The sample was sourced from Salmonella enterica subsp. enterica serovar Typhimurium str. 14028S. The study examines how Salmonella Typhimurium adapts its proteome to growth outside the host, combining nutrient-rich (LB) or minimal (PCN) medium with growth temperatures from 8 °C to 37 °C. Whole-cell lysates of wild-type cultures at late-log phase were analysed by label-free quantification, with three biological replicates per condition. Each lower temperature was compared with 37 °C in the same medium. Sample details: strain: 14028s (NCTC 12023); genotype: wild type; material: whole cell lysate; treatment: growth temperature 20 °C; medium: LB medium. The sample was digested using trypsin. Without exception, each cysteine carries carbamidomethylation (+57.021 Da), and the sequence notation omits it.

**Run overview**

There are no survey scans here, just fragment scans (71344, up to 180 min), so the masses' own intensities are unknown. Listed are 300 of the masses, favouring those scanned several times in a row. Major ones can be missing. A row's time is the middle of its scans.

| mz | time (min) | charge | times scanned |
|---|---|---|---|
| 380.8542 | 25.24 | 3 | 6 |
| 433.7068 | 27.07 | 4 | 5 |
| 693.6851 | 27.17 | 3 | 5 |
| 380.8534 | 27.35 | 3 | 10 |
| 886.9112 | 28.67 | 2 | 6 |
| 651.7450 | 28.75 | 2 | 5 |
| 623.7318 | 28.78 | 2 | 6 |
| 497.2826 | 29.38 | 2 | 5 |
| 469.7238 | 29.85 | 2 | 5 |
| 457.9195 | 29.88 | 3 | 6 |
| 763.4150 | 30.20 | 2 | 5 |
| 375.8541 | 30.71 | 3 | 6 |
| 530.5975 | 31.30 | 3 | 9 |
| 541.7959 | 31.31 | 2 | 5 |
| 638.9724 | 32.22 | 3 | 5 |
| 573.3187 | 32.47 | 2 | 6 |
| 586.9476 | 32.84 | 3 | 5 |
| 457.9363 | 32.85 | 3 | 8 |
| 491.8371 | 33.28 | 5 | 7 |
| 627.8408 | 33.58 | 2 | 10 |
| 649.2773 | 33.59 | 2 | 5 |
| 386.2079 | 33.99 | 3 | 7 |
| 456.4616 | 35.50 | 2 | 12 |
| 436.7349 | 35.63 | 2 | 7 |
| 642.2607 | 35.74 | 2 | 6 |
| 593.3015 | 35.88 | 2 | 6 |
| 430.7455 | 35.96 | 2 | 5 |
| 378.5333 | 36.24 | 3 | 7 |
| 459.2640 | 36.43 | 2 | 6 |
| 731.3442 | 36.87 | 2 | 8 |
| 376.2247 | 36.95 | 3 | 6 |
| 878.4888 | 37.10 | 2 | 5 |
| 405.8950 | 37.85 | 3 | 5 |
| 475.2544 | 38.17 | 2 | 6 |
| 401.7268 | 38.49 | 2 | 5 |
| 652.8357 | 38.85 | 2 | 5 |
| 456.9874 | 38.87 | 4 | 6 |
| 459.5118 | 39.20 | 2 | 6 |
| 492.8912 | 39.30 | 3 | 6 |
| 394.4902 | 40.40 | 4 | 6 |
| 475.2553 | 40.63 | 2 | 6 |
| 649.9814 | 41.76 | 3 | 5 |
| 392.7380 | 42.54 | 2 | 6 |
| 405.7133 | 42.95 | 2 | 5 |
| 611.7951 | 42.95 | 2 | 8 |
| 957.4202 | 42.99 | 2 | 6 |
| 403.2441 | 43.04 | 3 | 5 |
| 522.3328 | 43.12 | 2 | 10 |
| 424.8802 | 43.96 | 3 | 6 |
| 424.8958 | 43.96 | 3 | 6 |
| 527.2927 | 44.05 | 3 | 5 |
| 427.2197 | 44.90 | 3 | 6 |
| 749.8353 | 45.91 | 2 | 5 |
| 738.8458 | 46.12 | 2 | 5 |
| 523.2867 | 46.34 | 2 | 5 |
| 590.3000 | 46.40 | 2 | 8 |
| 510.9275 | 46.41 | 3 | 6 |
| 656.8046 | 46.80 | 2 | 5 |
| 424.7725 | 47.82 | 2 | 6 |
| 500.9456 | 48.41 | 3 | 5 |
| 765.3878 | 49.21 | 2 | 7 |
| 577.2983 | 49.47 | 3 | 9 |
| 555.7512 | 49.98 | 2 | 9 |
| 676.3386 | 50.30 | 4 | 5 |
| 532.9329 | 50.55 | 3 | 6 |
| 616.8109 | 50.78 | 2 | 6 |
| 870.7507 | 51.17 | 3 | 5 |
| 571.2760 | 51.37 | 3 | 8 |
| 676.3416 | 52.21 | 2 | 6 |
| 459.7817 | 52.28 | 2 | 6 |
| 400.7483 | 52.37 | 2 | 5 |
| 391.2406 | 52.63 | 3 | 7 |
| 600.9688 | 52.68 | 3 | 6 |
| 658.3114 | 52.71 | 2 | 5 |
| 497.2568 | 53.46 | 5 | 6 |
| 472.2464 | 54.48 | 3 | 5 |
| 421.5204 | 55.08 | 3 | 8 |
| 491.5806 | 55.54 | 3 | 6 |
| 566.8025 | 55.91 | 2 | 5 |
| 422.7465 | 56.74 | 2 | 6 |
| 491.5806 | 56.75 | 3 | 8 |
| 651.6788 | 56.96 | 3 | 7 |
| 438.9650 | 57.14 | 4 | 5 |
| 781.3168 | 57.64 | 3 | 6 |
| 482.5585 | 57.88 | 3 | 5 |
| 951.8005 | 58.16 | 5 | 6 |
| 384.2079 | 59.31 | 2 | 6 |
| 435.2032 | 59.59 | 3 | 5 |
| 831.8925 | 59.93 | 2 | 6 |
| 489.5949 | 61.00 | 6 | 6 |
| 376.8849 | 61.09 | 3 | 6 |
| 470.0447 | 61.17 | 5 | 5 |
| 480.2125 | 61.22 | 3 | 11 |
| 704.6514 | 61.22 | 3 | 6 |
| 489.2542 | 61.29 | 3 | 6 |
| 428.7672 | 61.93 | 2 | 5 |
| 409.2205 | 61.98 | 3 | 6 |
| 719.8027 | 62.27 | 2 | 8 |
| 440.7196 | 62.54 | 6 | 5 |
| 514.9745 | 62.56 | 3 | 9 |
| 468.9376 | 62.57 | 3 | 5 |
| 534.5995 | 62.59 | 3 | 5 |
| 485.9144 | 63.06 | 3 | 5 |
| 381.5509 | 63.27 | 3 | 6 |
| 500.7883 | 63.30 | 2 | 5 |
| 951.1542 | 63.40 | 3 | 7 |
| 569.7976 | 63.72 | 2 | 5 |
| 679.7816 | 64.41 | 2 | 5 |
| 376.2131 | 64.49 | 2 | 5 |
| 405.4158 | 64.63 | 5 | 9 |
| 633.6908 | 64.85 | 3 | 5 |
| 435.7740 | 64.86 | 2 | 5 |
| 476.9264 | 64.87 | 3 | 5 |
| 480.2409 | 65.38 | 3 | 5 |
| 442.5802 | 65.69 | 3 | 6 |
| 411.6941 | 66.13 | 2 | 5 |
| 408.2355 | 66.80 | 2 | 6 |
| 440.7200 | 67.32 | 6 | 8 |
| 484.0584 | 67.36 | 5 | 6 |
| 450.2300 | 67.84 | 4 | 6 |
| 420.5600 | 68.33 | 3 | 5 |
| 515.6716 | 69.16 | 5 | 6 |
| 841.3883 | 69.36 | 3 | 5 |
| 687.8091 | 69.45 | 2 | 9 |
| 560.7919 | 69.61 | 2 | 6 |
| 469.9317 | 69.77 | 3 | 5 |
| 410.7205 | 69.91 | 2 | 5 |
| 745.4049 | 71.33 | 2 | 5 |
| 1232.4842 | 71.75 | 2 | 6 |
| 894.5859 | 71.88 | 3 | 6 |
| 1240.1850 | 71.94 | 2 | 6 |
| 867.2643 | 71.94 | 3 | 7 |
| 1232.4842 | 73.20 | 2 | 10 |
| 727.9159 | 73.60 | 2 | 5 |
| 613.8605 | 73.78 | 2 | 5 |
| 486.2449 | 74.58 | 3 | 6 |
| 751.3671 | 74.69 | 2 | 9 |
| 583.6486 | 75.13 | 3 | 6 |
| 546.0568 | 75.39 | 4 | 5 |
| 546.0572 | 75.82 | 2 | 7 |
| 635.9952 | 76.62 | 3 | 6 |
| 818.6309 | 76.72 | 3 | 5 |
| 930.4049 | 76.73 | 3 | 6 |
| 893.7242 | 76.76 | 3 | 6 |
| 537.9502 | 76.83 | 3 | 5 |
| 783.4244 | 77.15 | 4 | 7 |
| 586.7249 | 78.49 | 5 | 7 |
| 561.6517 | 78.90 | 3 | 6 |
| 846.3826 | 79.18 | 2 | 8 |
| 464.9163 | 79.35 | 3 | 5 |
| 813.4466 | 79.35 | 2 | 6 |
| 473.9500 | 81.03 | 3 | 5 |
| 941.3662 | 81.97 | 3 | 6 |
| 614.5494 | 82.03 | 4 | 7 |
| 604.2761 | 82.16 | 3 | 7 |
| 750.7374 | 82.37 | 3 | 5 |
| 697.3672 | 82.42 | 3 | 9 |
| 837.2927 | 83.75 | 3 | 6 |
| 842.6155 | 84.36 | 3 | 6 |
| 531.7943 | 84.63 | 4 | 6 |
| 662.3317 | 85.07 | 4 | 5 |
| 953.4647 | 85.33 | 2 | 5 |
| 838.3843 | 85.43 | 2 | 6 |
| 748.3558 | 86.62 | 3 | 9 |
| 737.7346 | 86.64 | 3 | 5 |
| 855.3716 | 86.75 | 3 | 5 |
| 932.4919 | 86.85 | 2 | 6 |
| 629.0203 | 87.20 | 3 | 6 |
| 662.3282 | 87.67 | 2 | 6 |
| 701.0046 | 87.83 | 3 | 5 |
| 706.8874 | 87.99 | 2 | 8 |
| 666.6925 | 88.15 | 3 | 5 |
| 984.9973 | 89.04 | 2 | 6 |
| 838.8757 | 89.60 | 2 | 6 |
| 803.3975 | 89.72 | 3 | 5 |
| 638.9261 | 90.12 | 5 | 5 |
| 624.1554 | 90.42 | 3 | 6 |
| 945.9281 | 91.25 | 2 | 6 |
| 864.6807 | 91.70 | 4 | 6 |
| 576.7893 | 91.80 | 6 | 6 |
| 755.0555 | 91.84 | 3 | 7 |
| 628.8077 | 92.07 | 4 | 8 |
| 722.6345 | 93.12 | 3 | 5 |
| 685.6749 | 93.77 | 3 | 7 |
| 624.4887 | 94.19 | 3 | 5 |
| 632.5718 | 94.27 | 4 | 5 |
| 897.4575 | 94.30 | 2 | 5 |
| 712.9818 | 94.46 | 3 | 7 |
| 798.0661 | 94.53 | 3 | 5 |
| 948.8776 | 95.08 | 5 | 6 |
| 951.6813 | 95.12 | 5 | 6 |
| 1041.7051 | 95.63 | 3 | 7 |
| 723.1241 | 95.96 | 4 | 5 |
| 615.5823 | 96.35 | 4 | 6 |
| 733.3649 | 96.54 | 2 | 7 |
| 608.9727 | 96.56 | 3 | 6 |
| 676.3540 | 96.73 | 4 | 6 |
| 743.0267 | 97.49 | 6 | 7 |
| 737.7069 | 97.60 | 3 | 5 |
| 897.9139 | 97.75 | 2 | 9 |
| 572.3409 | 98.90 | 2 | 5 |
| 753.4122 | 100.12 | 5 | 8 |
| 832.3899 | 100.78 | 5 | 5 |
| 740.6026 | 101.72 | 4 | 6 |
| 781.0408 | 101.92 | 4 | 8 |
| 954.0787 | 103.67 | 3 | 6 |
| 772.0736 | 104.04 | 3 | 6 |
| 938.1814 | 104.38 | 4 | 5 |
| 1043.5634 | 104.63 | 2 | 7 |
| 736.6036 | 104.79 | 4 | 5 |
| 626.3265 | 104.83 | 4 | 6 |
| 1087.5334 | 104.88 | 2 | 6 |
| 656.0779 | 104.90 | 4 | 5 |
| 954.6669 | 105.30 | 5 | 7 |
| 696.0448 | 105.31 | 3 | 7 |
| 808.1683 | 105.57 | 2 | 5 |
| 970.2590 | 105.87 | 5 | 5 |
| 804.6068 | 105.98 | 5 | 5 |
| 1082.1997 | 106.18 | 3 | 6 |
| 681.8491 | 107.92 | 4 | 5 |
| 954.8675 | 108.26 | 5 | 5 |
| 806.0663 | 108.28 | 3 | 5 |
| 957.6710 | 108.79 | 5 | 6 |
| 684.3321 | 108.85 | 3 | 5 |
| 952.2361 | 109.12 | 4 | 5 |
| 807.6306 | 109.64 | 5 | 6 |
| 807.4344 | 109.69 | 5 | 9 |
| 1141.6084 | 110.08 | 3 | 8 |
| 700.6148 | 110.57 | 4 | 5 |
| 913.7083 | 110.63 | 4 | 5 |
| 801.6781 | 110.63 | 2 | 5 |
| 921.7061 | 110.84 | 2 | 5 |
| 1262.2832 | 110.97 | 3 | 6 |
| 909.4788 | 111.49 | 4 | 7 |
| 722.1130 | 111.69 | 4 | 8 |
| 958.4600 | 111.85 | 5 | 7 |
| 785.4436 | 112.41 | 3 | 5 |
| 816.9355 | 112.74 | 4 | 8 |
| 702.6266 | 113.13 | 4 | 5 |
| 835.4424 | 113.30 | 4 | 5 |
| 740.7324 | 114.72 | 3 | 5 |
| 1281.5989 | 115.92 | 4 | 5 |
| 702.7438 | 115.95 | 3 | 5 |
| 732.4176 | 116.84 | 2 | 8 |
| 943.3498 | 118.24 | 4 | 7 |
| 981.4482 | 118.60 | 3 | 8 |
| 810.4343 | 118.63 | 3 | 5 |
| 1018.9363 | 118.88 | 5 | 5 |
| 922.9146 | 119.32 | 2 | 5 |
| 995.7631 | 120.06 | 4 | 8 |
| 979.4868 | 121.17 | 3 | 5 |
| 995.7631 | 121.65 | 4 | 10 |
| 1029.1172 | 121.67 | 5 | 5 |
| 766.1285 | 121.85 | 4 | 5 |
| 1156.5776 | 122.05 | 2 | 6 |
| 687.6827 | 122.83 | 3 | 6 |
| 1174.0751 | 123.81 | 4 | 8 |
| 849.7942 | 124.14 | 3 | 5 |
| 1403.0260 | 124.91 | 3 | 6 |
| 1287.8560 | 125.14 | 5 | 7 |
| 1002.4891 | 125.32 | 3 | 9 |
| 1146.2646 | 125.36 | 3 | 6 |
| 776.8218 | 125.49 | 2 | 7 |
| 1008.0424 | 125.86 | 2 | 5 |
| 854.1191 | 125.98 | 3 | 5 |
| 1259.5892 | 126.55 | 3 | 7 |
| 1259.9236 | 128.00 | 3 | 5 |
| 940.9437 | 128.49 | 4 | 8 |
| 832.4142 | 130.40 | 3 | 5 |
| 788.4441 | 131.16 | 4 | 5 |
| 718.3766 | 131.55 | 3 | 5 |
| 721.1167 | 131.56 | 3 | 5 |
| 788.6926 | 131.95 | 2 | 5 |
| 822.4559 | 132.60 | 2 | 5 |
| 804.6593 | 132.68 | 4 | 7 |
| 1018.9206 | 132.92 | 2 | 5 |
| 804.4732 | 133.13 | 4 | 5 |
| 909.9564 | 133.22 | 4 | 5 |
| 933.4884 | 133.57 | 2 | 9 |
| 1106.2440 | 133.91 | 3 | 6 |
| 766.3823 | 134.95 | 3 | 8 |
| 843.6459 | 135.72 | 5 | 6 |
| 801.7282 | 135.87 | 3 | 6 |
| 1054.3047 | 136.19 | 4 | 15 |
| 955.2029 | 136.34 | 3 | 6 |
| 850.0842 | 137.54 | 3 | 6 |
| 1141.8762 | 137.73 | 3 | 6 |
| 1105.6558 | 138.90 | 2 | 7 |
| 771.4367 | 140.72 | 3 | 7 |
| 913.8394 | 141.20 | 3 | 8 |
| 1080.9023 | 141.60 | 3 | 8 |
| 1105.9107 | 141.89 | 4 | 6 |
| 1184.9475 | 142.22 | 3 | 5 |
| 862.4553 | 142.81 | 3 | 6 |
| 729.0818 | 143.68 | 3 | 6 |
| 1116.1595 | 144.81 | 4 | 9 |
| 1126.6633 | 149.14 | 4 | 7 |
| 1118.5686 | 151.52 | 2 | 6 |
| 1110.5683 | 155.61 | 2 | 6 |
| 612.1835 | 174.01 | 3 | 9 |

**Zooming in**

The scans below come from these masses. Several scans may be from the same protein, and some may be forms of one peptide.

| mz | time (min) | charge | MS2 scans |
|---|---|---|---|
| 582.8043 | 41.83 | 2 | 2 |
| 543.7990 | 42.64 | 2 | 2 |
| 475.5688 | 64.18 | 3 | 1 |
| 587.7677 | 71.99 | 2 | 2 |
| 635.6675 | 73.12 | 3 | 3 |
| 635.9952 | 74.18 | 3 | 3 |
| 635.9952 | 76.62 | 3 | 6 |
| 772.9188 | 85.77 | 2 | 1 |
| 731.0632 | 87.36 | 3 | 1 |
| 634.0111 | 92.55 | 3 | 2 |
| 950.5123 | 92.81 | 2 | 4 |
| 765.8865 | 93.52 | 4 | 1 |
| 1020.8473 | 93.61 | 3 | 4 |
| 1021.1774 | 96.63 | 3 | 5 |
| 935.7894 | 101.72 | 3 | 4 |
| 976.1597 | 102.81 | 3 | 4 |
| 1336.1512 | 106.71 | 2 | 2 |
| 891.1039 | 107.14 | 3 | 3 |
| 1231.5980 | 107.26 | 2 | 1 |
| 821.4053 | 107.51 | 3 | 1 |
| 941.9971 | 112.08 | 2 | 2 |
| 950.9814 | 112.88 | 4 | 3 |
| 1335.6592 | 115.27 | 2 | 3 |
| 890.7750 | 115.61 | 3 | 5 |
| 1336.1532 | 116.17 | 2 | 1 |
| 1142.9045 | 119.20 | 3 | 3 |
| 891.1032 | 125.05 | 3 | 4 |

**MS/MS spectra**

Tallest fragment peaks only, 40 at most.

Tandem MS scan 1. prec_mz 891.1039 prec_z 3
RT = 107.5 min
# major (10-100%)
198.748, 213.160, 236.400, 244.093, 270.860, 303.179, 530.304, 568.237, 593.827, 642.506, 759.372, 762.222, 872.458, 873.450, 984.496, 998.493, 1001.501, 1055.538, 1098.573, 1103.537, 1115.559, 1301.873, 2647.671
Proposed sequence: NANDGISIAQTTEGALNEINN(+0.98)NLQR
Assignment confidence: 70%
Alternative assignments: NANDGISIAQTTEGALNEIN(+0.98)NNLQR (15%)
Too few site-determining ions to place the modification firmly.
Protein: Flagellin (fliC, P06179) (or a close relative)
What each peak is (best match):
y2	303.179
y4	530.304
y6	759.372
y7	872.458
y8	1001.501
b6-NH3	568.237
internal NE	244.093

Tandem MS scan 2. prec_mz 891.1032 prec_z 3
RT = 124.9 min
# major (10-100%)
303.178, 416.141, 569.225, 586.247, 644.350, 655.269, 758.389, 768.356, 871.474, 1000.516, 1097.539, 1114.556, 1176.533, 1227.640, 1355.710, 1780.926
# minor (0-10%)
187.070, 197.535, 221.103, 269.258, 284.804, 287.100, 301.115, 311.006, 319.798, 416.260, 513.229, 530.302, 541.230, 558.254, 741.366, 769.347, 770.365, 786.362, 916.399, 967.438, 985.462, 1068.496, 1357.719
Proposed sequence: N(+0.98)ANDGISIAQTTEGALNEINNNLQR
Assignment confidence: 95%
Protein: Flagellin (fliC, P06179) (or a close relative)
What each peak is:
y2	303.178
y3	416.260
y4	530.302
y5	644.350
y6	758.389
y7	871.474
y8	1000.516
y9	1114.556
y10	1227.640
y12	1355.710
b2	187.070
b3	301.115
b4	416.141
b6	586.247
b8	786.362
b10	985.462
y6-NH3	741.366
y9-NH3	1097.539
b6-NH3	569.225
b7-H2O	655.269
b8-H2O	768.356
b8-NH3	769.347
b10-H2O	967.438
b11-H2O	1068.496
a6	558.254
internal NDG	287.100

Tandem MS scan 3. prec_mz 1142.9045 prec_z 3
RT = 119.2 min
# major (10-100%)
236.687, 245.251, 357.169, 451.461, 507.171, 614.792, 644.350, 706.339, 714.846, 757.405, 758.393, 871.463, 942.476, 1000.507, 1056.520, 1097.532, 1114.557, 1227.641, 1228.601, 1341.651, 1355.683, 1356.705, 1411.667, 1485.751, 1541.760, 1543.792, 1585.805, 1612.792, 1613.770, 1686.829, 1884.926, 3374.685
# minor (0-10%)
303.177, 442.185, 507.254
Against scan 2, the neutral mass is about 755.40 Da heavier. Shared peaks include that scan's y2, y5, y6, y7, y8, y9, y10 and y12. Shifted by that mass: that scan's b2 to 942.476 (b9 here), b3 to 1056.520 (b10 here), b6 to 1341.651 (b13 here), b8 to 1541.760 (b15 here).
Proposed sequence: (+43.01)-GLTQASRNANDGISIAQTTEGALNEINNNLQR
Assignment confidence: 70%
Protein: Flagellin (fliC, P06179) (or a close relative), if the peptide is right
What each peak is:
y2	303.177
y5	644.350
y6	758.393
y7	871.463
y8	1000.507
y9	1114.557
y10	1227.641
y12	1355.683
y14	1585.805
y15	1686.829
b7	757.405
b9	942.476
b10	1056.520
b12^2+	614.792
b13	1341.651
b14^2+	714.846
b15	1541.760
b16	1612.792
y9-NH3	1097.532
b14-NH3	1411.667
b14-NH3^2+	706.339

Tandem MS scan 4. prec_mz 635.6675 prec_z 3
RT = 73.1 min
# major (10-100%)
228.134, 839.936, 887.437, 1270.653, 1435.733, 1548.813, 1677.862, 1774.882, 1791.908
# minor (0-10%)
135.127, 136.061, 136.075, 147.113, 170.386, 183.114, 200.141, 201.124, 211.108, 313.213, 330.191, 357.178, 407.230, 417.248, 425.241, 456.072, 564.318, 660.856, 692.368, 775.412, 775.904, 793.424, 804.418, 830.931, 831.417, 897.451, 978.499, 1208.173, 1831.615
Proposed sequence: LNEIDRVSGQTQFNGVK
Assignment confidence: 99%
Protein: Flagellin (fliC, P06179) (or a close relative)
What each peak is:
y1	147.113
y4	417.248
y5	564.318
y6	692.368
y7	793.424
y9	978.499
y12^2+	660.856
y13	1435.733
y14	1548.813
y15	1677.862
y16	1791.908
b2	228.134
b3	357.178
y7-H2O	775.412
y15-NH3^2+	830.931
y16-NH3	1774.882
y16-H2O^2+	887.437
b2-NH3	211.108
a2	200.141

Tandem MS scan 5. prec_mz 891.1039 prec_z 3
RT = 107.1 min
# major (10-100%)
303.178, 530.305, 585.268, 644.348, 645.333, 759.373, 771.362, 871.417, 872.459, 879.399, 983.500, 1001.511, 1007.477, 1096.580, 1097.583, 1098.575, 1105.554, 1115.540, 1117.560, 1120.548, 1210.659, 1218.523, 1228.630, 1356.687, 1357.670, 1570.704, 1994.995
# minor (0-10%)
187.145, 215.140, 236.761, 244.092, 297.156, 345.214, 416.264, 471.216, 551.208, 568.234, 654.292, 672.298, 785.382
Same precursor as scan 2, but 18 min earlier. A modification may sit on another residue here, which would move the fragments between the two sites. Shared peaks include that scan's y2, y3 and y4.
Proposed sequence: NANDGISIAQTTEGALNEINN(+0.98)NLQR
Assignment confidence: 55%
Alternative assignments: NANDGISIAQTTEGALNEIN(+0.98)NNLQR (40%)
Too few site-determining ions to place the modification firmly.
Protein: Flagellin (fliC, P06179) (or a close relative)
What each peak is (best match):
y2	303.178
y3	416.264
y4	530.305
y5	645.333
y6	759.373
y7	872.459
y8	1001.511
y9	1115.540
y10	1228.630
y12	1356.687
b6	585.268
b7	672.298
b8	785.382
y8-H2O	983.500
y21-NH3^2+	1120.548
b6-NH3	568.234
b7-H2O	654.292
internal NE	244.092

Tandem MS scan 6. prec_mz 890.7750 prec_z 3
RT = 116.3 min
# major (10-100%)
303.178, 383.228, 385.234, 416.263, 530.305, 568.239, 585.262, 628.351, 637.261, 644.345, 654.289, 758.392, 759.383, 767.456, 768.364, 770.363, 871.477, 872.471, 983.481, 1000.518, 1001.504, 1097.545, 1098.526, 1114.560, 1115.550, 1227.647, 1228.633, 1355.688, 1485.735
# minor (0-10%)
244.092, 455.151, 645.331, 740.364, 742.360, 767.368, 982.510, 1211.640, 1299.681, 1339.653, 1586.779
Compared with scan 2, the neutral mass is about 0.98 Da lighter. The peaks in common include that scan's y3, y4, y5, y6, y7, y8, y9 and y10. Shifted by that mass: that scan's b6 to 585.262.
Proposed sequence: NANDGISIAQTTEGALNEINNNLQR
Assignment confidence: 90%
Protein: Flagellin (fliC, P06179) (or a close relative)
What each peak is:
y2	303.178
y3	416.263
y4	530.305
y5	644.345
y6	758.392
y7	871.477
y8	1000.518
y9	1114.560
y10	1227.647
b6	585.262
y8-H2O	982.510
y8-NH3	983.481
y9-NH3	1097.545
b5-NH3	455.151
b6-NH3	568.239
b7-H2O	654.289
b8-H2O	767.368
internal NE	244.092

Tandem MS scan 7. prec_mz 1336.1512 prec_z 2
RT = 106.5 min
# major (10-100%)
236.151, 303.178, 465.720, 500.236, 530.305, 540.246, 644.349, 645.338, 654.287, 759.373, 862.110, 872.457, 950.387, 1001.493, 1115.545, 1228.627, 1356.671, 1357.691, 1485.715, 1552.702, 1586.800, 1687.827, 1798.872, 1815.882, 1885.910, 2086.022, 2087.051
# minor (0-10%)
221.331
Relative to scan 6, the neutral mass is about 0.98 Da heavier. Shared peaks include that scan's y2 and y4. Moved by the same mass: scan 6's y5 to 645.338, y6 to 759.373, y7 to 872.457, y8 to 1001.493, y9 to 1115.545.
Proposed sequence: NANDGISIAQTTEGALNEINN(+0.98)NLQR
Assignment confidence: 70%
Alternative assignments: NANDGISIAQTTEGALNEIN(+0.98)NNLQR (25%)
Too few site-determining ions to place the modification firmly.
Protein: Flagellin (fliC, P06179) (or a close relative)
What each peak is (best match):
y2	303.178
y4	530.305
y5	645.338
y6	759.373
y7	872.457
y8	1001.493
y9	1115.545
y10	1228.627
y12	1356.671
y13	1485.715
y15	1687.827
y16	1815.882
y19	2087.051
y16-NH3	1798.872
b7-H2O	654.287

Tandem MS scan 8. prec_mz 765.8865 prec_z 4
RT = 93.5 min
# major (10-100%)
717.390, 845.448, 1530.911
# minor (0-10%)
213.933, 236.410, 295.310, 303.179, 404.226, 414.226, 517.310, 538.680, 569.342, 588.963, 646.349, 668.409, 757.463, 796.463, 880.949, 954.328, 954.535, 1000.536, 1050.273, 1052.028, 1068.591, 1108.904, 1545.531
Proposed sequence: VRELAVQSANSTNSQSDLDSIQAEITQR
Assignment confidence: 90%
Protein: Flagellin (fliC, P06179) (or a close relative)
What each peak is:
y2	303.179
y3	404.226
y4	517.310
y5	646.349
y6	717.390
y7	845.448
b5	569.342
b6	668.409
b7	796.463
b9	954.535
b10	1068.591
y7-H2O^2+	414.226

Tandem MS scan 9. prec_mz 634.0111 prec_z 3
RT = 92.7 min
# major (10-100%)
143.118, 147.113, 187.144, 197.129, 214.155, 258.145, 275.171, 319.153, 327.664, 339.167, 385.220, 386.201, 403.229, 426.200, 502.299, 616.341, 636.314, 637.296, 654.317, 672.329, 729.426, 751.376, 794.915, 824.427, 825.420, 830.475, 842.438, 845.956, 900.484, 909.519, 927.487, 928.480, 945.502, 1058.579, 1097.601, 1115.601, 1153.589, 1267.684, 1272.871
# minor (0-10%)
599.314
Proposed sequence: QINSQTLGLDTLNVQQK
Assignment confidence: 99%
Protein: Flagellin (fliC, P06179)
What each peak is:
y1	147.113
y2	275.171
y3	403.229
y4	502.299
y5	616.341
y6	729.426
y7	830.475
y8	945.502
y9	1058.579
y10	1115.601
b6	672.329
b8	842.438
y2-NH3	258.145
y3-H2O	385.220
y3-NH3	386.201
y5-NH3	599.314
y8-H2O	927.487
y8-NH3	928.480
y10-H2O	1097.601
b3-NH3	339.167
b4-NH3	426.200
b6-H2O	654.317
b8-H2O	824.427
b8-NH3	825.420
b11-H2O	1153.589
a2	214.155

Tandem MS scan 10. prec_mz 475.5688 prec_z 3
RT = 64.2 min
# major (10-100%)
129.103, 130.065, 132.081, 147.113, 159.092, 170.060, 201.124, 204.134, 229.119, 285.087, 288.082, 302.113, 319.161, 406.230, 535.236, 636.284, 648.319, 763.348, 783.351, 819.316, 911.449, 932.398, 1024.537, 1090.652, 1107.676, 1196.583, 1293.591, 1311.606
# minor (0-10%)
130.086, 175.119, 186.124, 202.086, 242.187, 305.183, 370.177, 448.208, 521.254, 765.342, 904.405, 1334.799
Proposed sequence: IDGDLKFDDTTGK
Assignment confidence: 99%
Protein: Flagellin (fliC, P06179)
What each peak is:
y1	147.113
y2	204.134
y3	305.183
y4	406.230
y5	521.254
y6	636.284
y7	783.351
y8	911.449
y9	1024.537
y11	1196.583
y12	1311.606
b2	229.119
y1-H2O	129.103
y1-NH3	130.086
y2-H2O	186.124
y7-H2O	765.342
y12-H2O	1293.591
a2	201.124
internal DGD	288.082
Probable co-eluting peptide: WDISEDGK, charge 2, m/z 475.22; its peaks: b2 302.113, y3 319.161, y5 535.236, y6 648.319, y7 763.348

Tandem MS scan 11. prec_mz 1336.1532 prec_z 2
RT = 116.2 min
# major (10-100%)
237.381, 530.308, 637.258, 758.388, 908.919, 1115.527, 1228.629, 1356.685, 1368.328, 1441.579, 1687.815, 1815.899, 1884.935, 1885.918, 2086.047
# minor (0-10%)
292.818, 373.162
Relative to scan 6, the neutral mass is about 0.99 Da heavier. Shared peaks include scan 6's y4 and y6. Shifted by that mass: scan 6's y9 to 1115.527, y10 to 1228.629.
Proposed sequence: NANDGISIAQTTEGALN(+0.98)EINNNLQR
Assignment confidence: 70%
Alternative assignments: NANDGISIAQTTEGALNEINN(+0.98)NLQR (10%)
Too few site-determining ions to place the modification firmly.
Protein: Flagellin (fliC, P06179) (or a close relative), if the peptide is right
What each peak is (best match):
y4	530.308
y6	758.388
y9	1115.527
y10	1228.629
y12	1356.685
y15	1687.815
y16	1815.899

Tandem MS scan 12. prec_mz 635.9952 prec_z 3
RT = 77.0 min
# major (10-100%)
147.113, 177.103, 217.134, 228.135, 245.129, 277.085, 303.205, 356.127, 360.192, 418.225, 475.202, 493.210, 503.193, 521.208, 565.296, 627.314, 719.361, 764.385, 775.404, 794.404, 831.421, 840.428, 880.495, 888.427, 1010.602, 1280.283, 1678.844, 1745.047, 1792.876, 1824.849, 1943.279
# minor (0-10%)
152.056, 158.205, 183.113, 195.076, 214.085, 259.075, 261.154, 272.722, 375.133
Relative to scan 4, this peptide measures about 0.98 Da heavier. The peaks in common include scan 4's b2 and y1. Shifted by that mass: scan 4's y4 to 418.225, y5 to 565.296, y7 to 794.404, y15 to 1678.844, y16 to 1792.876.
Proposed sequence: LNEIDRVSGQTQFN(+0.98)GVK
Assignment confidence: 99%
Protein: Flagellin (fliC, P06179) (or a close relative)
What each peak is:
y1	147.113
y3	303.205
y4	418.225
y5	565.296
y7	794.404
y14^2+	775.404
y15	1678.844
y16	1792.876
b2	228.135
y15-NH3^2+	831.421
y16-NH3^2+	888.427

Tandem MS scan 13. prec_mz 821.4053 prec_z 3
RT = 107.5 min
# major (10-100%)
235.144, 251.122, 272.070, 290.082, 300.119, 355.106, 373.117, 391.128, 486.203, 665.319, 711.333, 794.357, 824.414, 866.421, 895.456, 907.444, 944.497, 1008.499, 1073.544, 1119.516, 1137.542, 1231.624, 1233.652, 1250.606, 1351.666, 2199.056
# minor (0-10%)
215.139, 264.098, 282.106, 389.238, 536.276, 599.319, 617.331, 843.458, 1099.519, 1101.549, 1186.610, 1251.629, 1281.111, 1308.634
Proposed sequence: VSDTAATVTGYADTTIALDNSTFK
Assignment confidence: 60%
Protein: Flagellin (fliC, P06179), if the peptide is right
What each peak is:
y6	711.333
y7	824.414
y8	895.456
b12	1137.542
y12-NH3	1308.634
b12-H2O	1119.516

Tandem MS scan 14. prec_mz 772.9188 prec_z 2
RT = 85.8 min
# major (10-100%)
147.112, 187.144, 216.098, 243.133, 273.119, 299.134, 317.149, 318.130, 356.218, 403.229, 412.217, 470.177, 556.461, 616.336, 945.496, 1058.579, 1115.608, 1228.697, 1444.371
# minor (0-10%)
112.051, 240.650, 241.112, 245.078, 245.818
Against scan 9, this peptide measures about 355.19 Da lighter. Recurring here: scan 9's y1, y3, y5, y8, y9 and y10. Shifted by that mass: that scan's b6 to 317.149 (b3 here).
Proposed sequence: SQTLGLDTLNVQQK
Assignment confidence: 99%
Protein: Flagellin (fliC, P06179)
What each peak is:
y1	147.112
y3	403.229
y5	616.336
y8	945.496
y9	1058.579
y10	1115.608
y11	1228.697
b2	216.098
b3	317.149
b3-H2O	299.134
b4-H2O	412.217

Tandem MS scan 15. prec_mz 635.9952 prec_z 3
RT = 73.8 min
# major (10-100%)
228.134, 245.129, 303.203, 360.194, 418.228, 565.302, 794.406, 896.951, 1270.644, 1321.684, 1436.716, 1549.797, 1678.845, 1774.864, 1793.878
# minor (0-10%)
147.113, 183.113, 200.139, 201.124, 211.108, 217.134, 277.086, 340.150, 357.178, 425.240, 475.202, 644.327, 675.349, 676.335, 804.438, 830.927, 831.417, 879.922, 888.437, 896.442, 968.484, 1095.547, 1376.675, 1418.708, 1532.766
The same precursor as scan 12, but 3 min earlier. The peaks in common include that scan's b2, y1, y3, y4, y5, y7 and y15.
Proposed sequence: LNEIDRVSGQTQFN(+0.98)GVK
Assignment confidence: 98%
Protein: Flagellin (fliC, P06179) (or a close relative)
What each peak is:
y1	147.113
y3	303.203
y4	418.228
y5	565.302
y7	794.406
y12	1321.684
y13	1436.716
y14	1549.797
y15	1678.845
y16^2+	896.951
b2	228.134
b3	357.178
y6-NH3	676.335
y13-H2O	1418.708
y14-NH3	1532.766
y15-H2O^2+	830.927
y15-NH3^2+	831.417
y16-H2O	1774.864
y16-NH3^2+	888.437
b2-NH3	211.108
b3-NH3	340.150
b10-NH3	1095.547
a2	200.139

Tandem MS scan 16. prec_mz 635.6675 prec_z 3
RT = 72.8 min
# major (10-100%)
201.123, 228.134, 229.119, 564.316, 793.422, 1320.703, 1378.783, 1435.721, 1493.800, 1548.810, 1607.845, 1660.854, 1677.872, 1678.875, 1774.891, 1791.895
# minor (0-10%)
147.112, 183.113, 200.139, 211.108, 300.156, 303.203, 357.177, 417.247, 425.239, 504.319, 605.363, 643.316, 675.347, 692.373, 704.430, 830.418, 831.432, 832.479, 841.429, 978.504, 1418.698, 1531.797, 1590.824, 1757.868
Same precursor as scan 4 and at about the same time. Shared peaks include scan 4's y5, y6, y7, y9, y13, y14, y15 and y16.
Proposed sequence: LNEIDRVSGQTQFNGVK
Assignment confidence: 99%
Protein: Flagellin (fliC, P06179) (or a close relative)
What each peak is:
y1	147.112
y3	303.203
y4	417.247
y5	564.316
y6	692.373
y7	793.422
y9	978.504
y12	1320.703
y13	1435.721
y14	1548.810
y15	1677.872
y16	1791.895
b2	228.134
b3	357.177
b15^2+	830.418
y6-NH3	675.347
y13-NH3	1418.698
y14-NH3	1531.797
y15-NH3	1660.854
y16-NH3	1774.891
b2-NH3	211.108
a2	200.139
internal ID-CO	201.123
internal ID	229.119
y15 iso1	1678.875

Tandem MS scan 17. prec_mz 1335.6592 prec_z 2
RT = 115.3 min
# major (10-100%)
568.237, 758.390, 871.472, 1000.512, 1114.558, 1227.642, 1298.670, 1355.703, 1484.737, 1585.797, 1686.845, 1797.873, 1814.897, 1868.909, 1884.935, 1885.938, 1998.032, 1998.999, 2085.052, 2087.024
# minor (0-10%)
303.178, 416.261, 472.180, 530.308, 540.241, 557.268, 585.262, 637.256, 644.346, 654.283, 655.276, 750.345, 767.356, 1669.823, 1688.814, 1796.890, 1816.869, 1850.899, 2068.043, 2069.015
The same neutral mass as scan 6, in a different charge state. The peaks in common include scan 6's y3, y4, y5, y6, y7, y8, y9 and y10.
Proposed sequence: NANDGISIAQTTEGALNEINNNLQR
Assignment confidence: 99%
Protein: Flagellin (fliC, P06179) (or a close relative)
What each peak is:
y2	303.178
y3	416.261
y4	530.308
y5	644.346
y6	758.390
y7	871.472
y8	1000.512
y9	1114.558
y10	1227.642
y11	1298.670
y12	1355.703
y13	1484.737
y14	1585.797
y15	1686.845
y16	1814.897
y17	1885.938
y18	1998.999
b5	472.180
b6	585.262
y15-NH3	1669.823
y16-H2O	1796.890
y16-NH3	1797.873
y17-NH3	1868.909
y19-H2O	2068.043
y19-NH3	2069.015
b6-NH3	568.237
b7-H2O	654.283
b7-NH3	655.276
a6	557.268

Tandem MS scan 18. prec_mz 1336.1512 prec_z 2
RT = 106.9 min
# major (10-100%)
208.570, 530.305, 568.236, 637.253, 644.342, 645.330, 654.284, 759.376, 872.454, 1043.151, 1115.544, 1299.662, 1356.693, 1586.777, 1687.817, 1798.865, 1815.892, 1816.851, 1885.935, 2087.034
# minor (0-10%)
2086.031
Against scan 17, this peptide measures about 0.98 Da heavier. The peaks in common include scan 17's y4. Shifted by that mass: that scan's y5 to 645.330, y6 to 759.376, y7 to 872.454, y9 to 1115.544, y11 to 1299.662.
Proposed sequence: NANDGISIAQTTEGALNEINN(+0.98)NLQR
Assignment confidence: 80%
Alternative assignments: NANDGISIAQTTEGALNEIN(+0.98)NNLQR (5%)
Too few site-determining ions to place the modification firmly.
Protein: Flagellin (fliC, P06179) (or a close relative)
What each peak is (best match):
y4	530.305
y5	645.330
y6	759.376
y7	872.454
y9	1115.544
y11	1299.662
y12	1356.693
y14	1586.777
y15	1687.817
y16	1815.892
y19	2087.034
y16-NH3	1798.865
b6-NH3	568.236
b7-H2O	654.284

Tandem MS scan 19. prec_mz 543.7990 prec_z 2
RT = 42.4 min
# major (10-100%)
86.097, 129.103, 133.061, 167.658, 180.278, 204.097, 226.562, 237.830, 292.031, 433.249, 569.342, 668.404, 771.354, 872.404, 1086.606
Proposed sequence: VRELAVQSAN
Assignment confidence: 90%
Protein: Flagellin (fliC, P06179) (or a close relative)
What each peak is:
y1	133.061
y2	204.097
b5	569.342
b6	668.404
b8-H2O^2+	433.249
imm(L/I)	86.097

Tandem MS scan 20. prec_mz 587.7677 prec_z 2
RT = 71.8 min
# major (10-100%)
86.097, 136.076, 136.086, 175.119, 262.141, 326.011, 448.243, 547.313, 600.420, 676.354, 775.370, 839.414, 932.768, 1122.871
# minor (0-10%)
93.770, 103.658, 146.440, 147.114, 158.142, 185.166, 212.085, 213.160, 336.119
Proposed sequence: DGYYEVSVDK
Assignment confidence: 99%
Protein: Flagellin (fliC, P06179)
What each peak is:
y1	147.114
y2	262.141
y4	448.243
y5	547.313
y6	676.354
y7	839.414
b3	336.119
imm(Y)	136.076

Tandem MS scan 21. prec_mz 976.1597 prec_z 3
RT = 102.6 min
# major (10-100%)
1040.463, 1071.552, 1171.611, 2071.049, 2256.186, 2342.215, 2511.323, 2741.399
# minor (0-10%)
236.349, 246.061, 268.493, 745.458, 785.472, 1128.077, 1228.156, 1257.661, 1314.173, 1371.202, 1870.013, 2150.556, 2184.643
Proposed sequence: NANDGISIAQTTEGALNEINN(+0.98)NLQRVR
Assignment confidence: 40%
Alternative assignments: NANDGISIAQTTEGALN(+0.98)EINNNLQRVR (20%); NANDGISIAQTTEGALNEIN(+0.98)NNLQRVR (15%); NANDGISIAQTTEGALNEINNN(+0.98)LQRVR (5%)
Too few site-determining ions to place the modification firmly.
Protein: Flagellin (fliC, P06179) (or a close relative)
What each peak is (best match):
y6	785.472
y18	2071.049
y19^2+	1071.552
y20^2+	1128.077
y21	2342.215
y21^2+	1171.611
y22^2+	1228.156
y24^2+	1314.173
y25	2741.399
y25^2+	1371.202

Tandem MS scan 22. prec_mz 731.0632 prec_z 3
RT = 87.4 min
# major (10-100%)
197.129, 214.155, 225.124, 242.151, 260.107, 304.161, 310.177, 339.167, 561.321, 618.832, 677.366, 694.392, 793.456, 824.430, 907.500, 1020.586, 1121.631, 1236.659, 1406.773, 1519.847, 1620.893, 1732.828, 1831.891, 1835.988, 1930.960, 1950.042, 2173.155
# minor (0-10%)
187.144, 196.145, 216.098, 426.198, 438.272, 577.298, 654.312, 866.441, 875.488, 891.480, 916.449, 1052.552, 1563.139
Compared with scan 9, the neutral mass is about 291.16 Da heavier. Moved by the same mass: scan 9's y1 to 438.272 (y3 here), y3 to 694.392 (y5 here), y4 to 793.456 (y6 here), y5 to 907.500 (y7 here), y6 to 1020.586 (y8 here).
Proposed sequence: QINSQTLGLDTLNVQQKYK
Assignment confidence: 99%
Protein: Flagellin (fliC, P06179)
What each peak is:
y2	310.177
y3	438.272
y5	694.392
y6	793.456
y7	907.500
y8	1020.586
y9	1121.631
y9^2+	561.321
y10	1236.659
y10^2+	618.832
y12	1406.773
y13	1519.847
y14	1620.893
y16	1835.988
y17	1950.042
b2	242.151
y5-NH3	677.366
b2-NH3	225.124
b3-NH3	339.167
b4-NH3	426.198
b6-H2O	654.312
b8-H2O	824.430
b10-H2O	1052.552
a2	214.155
internal SQ	216.098

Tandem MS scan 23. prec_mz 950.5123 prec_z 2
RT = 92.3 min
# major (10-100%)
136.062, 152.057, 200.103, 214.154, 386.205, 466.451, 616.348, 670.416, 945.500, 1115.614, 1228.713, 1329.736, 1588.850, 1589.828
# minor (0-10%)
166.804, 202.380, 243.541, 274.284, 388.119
The same neutral mass as scan 9, at another charge and at about the same time. Shared peaks include that scan's y5, y8 and y10.
Proposed sequence: QINSQTLGLDTLNVQQK
Assignment confidence: 90%
Protein: Flagellin (fliC, P06179)
What each peak is:
y5	616.348
y8	945.500
y10	1115.614
y11	1228.713
y12	1329.736
y3-NH3	386.205
a2	214.154

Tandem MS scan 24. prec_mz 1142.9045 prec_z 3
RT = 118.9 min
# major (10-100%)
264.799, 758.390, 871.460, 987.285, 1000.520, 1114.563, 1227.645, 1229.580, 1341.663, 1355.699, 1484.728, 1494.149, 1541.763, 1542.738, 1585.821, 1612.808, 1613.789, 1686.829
Proposed sequence: none found

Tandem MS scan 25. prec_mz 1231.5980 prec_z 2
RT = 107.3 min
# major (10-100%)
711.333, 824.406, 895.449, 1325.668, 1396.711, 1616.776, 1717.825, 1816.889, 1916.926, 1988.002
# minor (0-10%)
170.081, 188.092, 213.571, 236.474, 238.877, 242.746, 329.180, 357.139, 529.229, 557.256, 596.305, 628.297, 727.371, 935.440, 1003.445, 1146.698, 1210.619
Proposed sequence: VSDTAATVTGYADTTIALDNSTFK
Assignment confidence: 90%
Protein: Flagellin (fliC, P06179)
What each peak is:
y5	596.305
y6	711.333
y7	824.406
y8	895.449
y11	1210.619
y12	1325.668
y13	1396.711
y15	1616.776
y16	1717.825
y17	1816.889
b7-H2O	628.297
b8-H2O	727.371

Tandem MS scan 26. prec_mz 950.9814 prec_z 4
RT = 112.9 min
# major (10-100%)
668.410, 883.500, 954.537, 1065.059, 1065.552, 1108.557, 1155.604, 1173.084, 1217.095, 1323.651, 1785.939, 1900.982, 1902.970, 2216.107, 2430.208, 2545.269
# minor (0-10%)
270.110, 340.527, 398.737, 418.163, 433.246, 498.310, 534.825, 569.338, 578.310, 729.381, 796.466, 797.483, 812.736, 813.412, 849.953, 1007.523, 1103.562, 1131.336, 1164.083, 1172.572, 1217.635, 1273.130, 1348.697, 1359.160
Compared with scan 8, this peptide measures about 740.38 Da heavier. Recurring here: that scan's b5, b6, b7 and b9.
Proposed sequence: VRELAVQSANSTNSQSDLDSIQAEITQRLNEIDR
Assignment confidence: 90%
Protein: Flagellin (fliC, P06179) (or a close relative)
What each peak is:
y14^2+	849.953
y15	1785.939
y16	1900.982
y17^2+	1007.523
y18^2+	1065.059
y22	2545.269
y22^2+	1273.130
y23^2+	1323.651
b4	498.310
b5	569.338
b6	668.410
b7	796.466
b7^2+	398.737
b8	883.500
b9	954.537
b11	1155.604
b11^2+	578.310
b14^2+	729.381
b21	2216.107
b21^2+	1108.557
b22^2+	1172.572
y20-NH3^2+	1164.083
b8-H2O^2+	433.246
y18^2+ iso1	1065.552

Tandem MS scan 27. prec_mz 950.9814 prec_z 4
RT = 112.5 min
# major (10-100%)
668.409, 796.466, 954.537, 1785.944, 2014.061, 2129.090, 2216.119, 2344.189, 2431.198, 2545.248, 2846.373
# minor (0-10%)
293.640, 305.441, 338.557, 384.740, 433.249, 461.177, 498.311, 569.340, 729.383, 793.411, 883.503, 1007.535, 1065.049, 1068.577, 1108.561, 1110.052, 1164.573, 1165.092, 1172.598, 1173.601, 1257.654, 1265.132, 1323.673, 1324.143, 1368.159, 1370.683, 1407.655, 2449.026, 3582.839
The same precursor as scan 26 and at about the same time. Shared peaks include that scan's b14^2+, b21, b21^2+, y15, y17^2+, y18^2+, y22 and y23^2+.
Proposed sequence: VRELAVQSANSTNSQSDLDSIQAEITQRLNEIDR
Assignment confidence: 90%
Protein: Flagellin (fliC, P06179) (or a close relative)
What each peak is:
y15	1785.944
y17	2014.061
y17^2+	1007.535
y18	2129.090
y18^2+	1065.049
y20	2344.189
y20^2+	1172.598
y21	2431.198
y22	2545.248
y23^2+	1323.673
b4	498.311
b5	569.340
b6	668.409
b7	796.466
b8	883.503
b9	954.537
b10	1068.577
b13	1370.683
b14^2+	729.383
b15^2+	793.411
b21	2216.119
b21^2+	1108.561
b8-H2O^2+	433.249

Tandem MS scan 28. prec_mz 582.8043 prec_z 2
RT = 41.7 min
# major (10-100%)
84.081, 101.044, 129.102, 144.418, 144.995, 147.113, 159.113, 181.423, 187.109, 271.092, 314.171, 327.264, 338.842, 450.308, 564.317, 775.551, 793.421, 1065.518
Relative to scan 4, the neutral mass is about 740.39 Da lighter. The peaks in common include that scan's y1, y5 and y7.
Proposed sequence: VSGQTQFNGVK
Assignment confidence: 99%
Protein: Flagellin (fliC, P06179) (or a close relative)
What each peak is:
y1	147.113
y5	564.317
y7	793.421
b2	187.109
y1-H2O	129.102
a2	159.113
imm(K-NH3)	84.081

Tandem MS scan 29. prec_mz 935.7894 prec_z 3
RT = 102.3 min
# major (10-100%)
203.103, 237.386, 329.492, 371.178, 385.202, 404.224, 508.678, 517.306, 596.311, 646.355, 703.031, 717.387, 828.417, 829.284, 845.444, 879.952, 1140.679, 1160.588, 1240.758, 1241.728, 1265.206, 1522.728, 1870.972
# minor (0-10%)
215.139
Relative to scan 8, this peptide measures about 255.17 Da lighter. Recurring here: scan 8's y3, y4, y5, y6 and y7.
Proposed sequence: ELAVQSANSTNSQSDLDSIQAEITQR
Assignment confidence: 60%
Protein: Flagellin (fliC, P06179) (or a close relative), if the peptide is right
What each peak is:
y3	404.224
y4	517.306
y5	646.355
y6	717.387
y7	845.444
y10	1160.588
y7-NH3	828.417
a2	215.139

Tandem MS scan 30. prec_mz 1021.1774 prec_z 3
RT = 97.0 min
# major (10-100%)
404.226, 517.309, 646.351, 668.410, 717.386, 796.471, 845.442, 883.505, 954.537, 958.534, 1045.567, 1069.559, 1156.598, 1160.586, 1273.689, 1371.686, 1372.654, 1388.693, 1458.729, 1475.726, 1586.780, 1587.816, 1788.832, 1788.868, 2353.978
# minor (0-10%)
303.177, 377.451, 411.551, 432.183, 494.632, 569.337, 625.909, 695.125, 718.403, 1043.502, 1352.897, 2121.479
Against scan 8, the neutral mass is about 0.99 Da heavier. Shared peaks include that scan's b7, b9, y2, y3, y4, y5, y6 and y7.
Proposed sequence: VRELAVQSAN(+0.98)STNSQSDLDSIQAEITQR
Assignment confidence: 98%
Protein: Flagellin (fliC, P06179) (or a close relative)
What each peak is:
y2	303.177
y3	404.226
y4	517.309
y5	646.351
y6	717.386
y7	845.442
y8	958.534
y9	1045.567
y10	1160.586
y11	1273.689
y12	1388.693
y13	1475.726
b5	569.337
b6	668.410
b7	796.471
b8	883.505
b9	954.537
b10	1069.559
b11	1156.598
b13	1371.686
b14	1458.729
b15	1586.780
b17	1788.832
b20-H2O^2+	1043.502

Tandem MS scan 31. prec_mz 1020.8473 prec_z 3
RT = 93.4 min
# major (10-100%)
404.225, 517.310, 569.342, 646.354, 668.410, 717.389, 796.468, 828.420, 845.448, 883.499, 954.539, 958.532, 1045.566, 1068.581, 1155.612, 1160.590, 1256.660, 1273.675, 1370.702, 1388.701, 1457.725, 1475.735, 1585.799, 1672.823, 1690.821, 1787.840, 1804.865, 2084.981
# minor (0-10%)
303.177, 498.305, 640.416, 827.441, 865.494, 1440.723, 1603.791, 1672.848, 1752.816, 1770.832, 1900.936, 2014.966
Same neutral mass as scan 8, at another charge and at about the same time. The peaks in common include that scan's b9, b10, y2, y3, y4, y5, y6 and y7.
Proposed sequence: VRELAVQSANSTNSQSDLDSIQAEITQR
Assignment confidence: 99%
Protein: Flagellin (fliC, P06179) (or a close relative)
What each peak is:
y2	303.177
y3	404.225
y4	517.310
y5	646.354
y6	717.389
y7	845.448
y8	958.532
y9	1045.566
y10	1160.590
y11	1273.675
y12	1388.701
y13	1475.735
y14	1603.791
y15	1690.821
y16	1804.865
b4	498.305
b5	569.342
b6	668.410
b7	796.468
b8	883.499
b9	954.539
b10	1068.581
b11	1155.612
b12	1256.660
b13	1370.702
b14	1457.725
b15	1585.799
b16	1672.823
b17	1787.840
b18	1900.936
y7-H2O	827.441
y7-NH3	828.420
b8-H2O	865.494
b17-NH3	1770.832
b20-H2O	2084.981
a6	640.416

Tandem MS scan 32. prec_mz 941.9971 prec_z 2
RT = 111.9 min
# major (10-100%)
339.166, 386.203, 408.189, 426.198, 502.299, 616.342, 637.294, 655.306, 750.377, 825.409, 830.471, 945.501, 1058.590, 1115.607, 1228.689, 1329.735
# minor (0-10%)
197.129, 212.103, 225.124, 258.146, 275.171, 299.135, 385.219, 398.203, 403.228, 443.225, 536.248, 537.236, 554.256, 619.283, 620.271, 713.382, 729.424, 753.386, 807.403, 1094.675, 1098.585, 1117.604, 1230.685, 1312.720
Against scan 23, this peptide measures about 17.03 Da lighter. Shared peaks include that scan's y5, y8, y10, y11 and y12.
Proposed sequence: (-17.03)-QINSQTLGLDTLNVQQK
Assignment confidence: 99%
Protein: Flagellin (fliC, P06179)
What each peak is:
y2	275.171
y3	403.228
y4	502.299
y5	616.342
y6	729.424
y7	830.471
y8	945.501
y9	1058.590
y10	1115.607
y11	1228.689
y12	1329.735
b2	225.124
b3	339.166
b4	426.198
b5	554.256
b6	655.306
b8	825.409
y2-NH3	258.146
y3-H2O	385.219
y3-NH3	386.203
y10-NH3	1098.585
y12-NH3	1312.720
b4-H2O	408.189
b5-H2O	536.248
b5-NH3	537.236
b6-H2O	637.294
b7-H2O	750.377
b8-H2O	807.403
a2	197.129
a4	398.203
internal INSQ	443.225

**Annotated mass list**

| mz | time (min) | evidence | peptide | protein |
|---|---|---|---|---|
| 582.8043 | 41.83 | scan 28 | VSGQTQFNGVK | fliC (or a close relative) |
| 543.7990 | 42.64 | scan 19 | VRELAVQSAN | fliC (or a close relative) |
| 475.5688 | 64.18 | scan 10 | IDGDLKFDDTTGK | fliC |
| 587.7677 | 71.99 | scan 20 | DGYYEVSVDK | fliC |
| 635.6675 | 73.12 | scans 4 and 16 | LNEIDRVSGQTQFNGVK | fliC (or a close relative) |
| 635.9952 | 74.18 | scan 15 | LNEIDRVSGQTQFN(+0.98)GVK | fliC (or a close relative) |
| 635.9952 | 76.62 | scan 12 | LNEIDRVSGQTQFN(+0.98)GVK | fliC (or a close relative) |
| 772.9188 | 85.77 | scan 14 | SQTLGLDTLNVQQK | fliC |
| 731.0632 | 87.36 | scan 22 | QINSQTLGLDTLNVQQKYK | fliC |
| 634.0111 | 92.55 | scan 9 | QINSQTLGLDTLNVQQK | fliC |
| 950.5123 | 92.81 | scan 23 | QINSQTLGLDTLNVQQK | fliC |
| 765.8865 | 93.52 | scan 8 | VRELAVQSANSTNSQSDLDSIQAEITQR | fliC (or a close relative) |
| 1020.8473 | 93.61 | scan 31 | VRELAVQSANSTNSQSDLDSIQAEITQR | fliC (or a close relative) |
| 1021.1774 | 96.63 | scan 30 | VRELAVQSAN(+0.98)STNSQSDLDSIQAEITQR | fliC (or a close relative) |
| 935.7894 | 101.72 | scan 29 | ELAVQSANSTNSQSDLDSIQAEITQR (uncertain) | fliC (or a close relative), if the peptide is right |
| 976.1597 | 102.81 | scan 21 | NANDGISIAQTTEGALNEINN(+0.98)NLQRVR (site uncertain) | fliC (or a close relative) |
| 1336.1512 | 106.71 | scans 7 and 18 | NANDGISIAQTTEGALNEINN(+0.98)NLQR (site uncertain) | fliC (or a close relative) |
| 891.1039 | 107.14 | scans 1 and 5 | NANDGISIAQTTEGALNEINN(+0.98)NLQR (site uncertain) | fliC (or a close relative) |
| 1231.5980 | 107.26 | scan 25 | VSDTAATVTGYADTTIALDNSTFK | fliC |
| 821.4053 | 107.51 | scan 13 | VSDTAATVTGYADTTIALDNSTFK (uncertain) | fliC, if the peptide is right |
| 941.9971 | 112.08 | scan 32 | (-17.03)-QINSQTLGLDTLNVQQK | fliC |
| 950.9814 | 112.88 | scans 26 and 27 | VRELAVQSANSTNSQSDLDSIQAEITQRLNEIDR | fliC (or a close relative) |
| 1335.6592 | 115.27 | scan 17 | NANDGISIAQTTEGALNEINNNLQR | fliC (or a close relative) |
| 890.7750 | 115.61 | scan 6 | NANDGISIAQTTEGALNEINNNLQR | fliC (or a close relative) |
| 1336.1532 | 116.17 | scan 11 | NANDGISIAQTTEGALN(+0.98)EINNNLQR (uncertain) | fliC (or a close relative), if the peptide is right |
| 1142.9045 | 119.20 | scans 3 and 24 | (+43.01)-GLTQASRNANDGISIAQTTEGALNEINNNLQR (uncertain) | fliC (or a close relative), if the peptide is right |
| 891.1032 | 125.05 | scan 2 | N(+0.98)ANDGISIAQTTEGALNEINNNLQR | fliC (or a close relative) |

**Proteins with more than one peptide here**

- Scans 1, 2, 4, 5, 6, 7, 8, 9, 10, 12, 14, 15, 16, 17, 18, 19, 20, 21, 22, 23, 25, 26, 27, 28, 30, 31 and 32: 13 peptides of Flagellin (fliC, P06179). These scans cover residues 67-136, 162-204, 217-229 and 243-252 of its 495 residues. 7 of the peptides could also come from a close relative. Scans 3, 11, 13 and 29 may belong here too.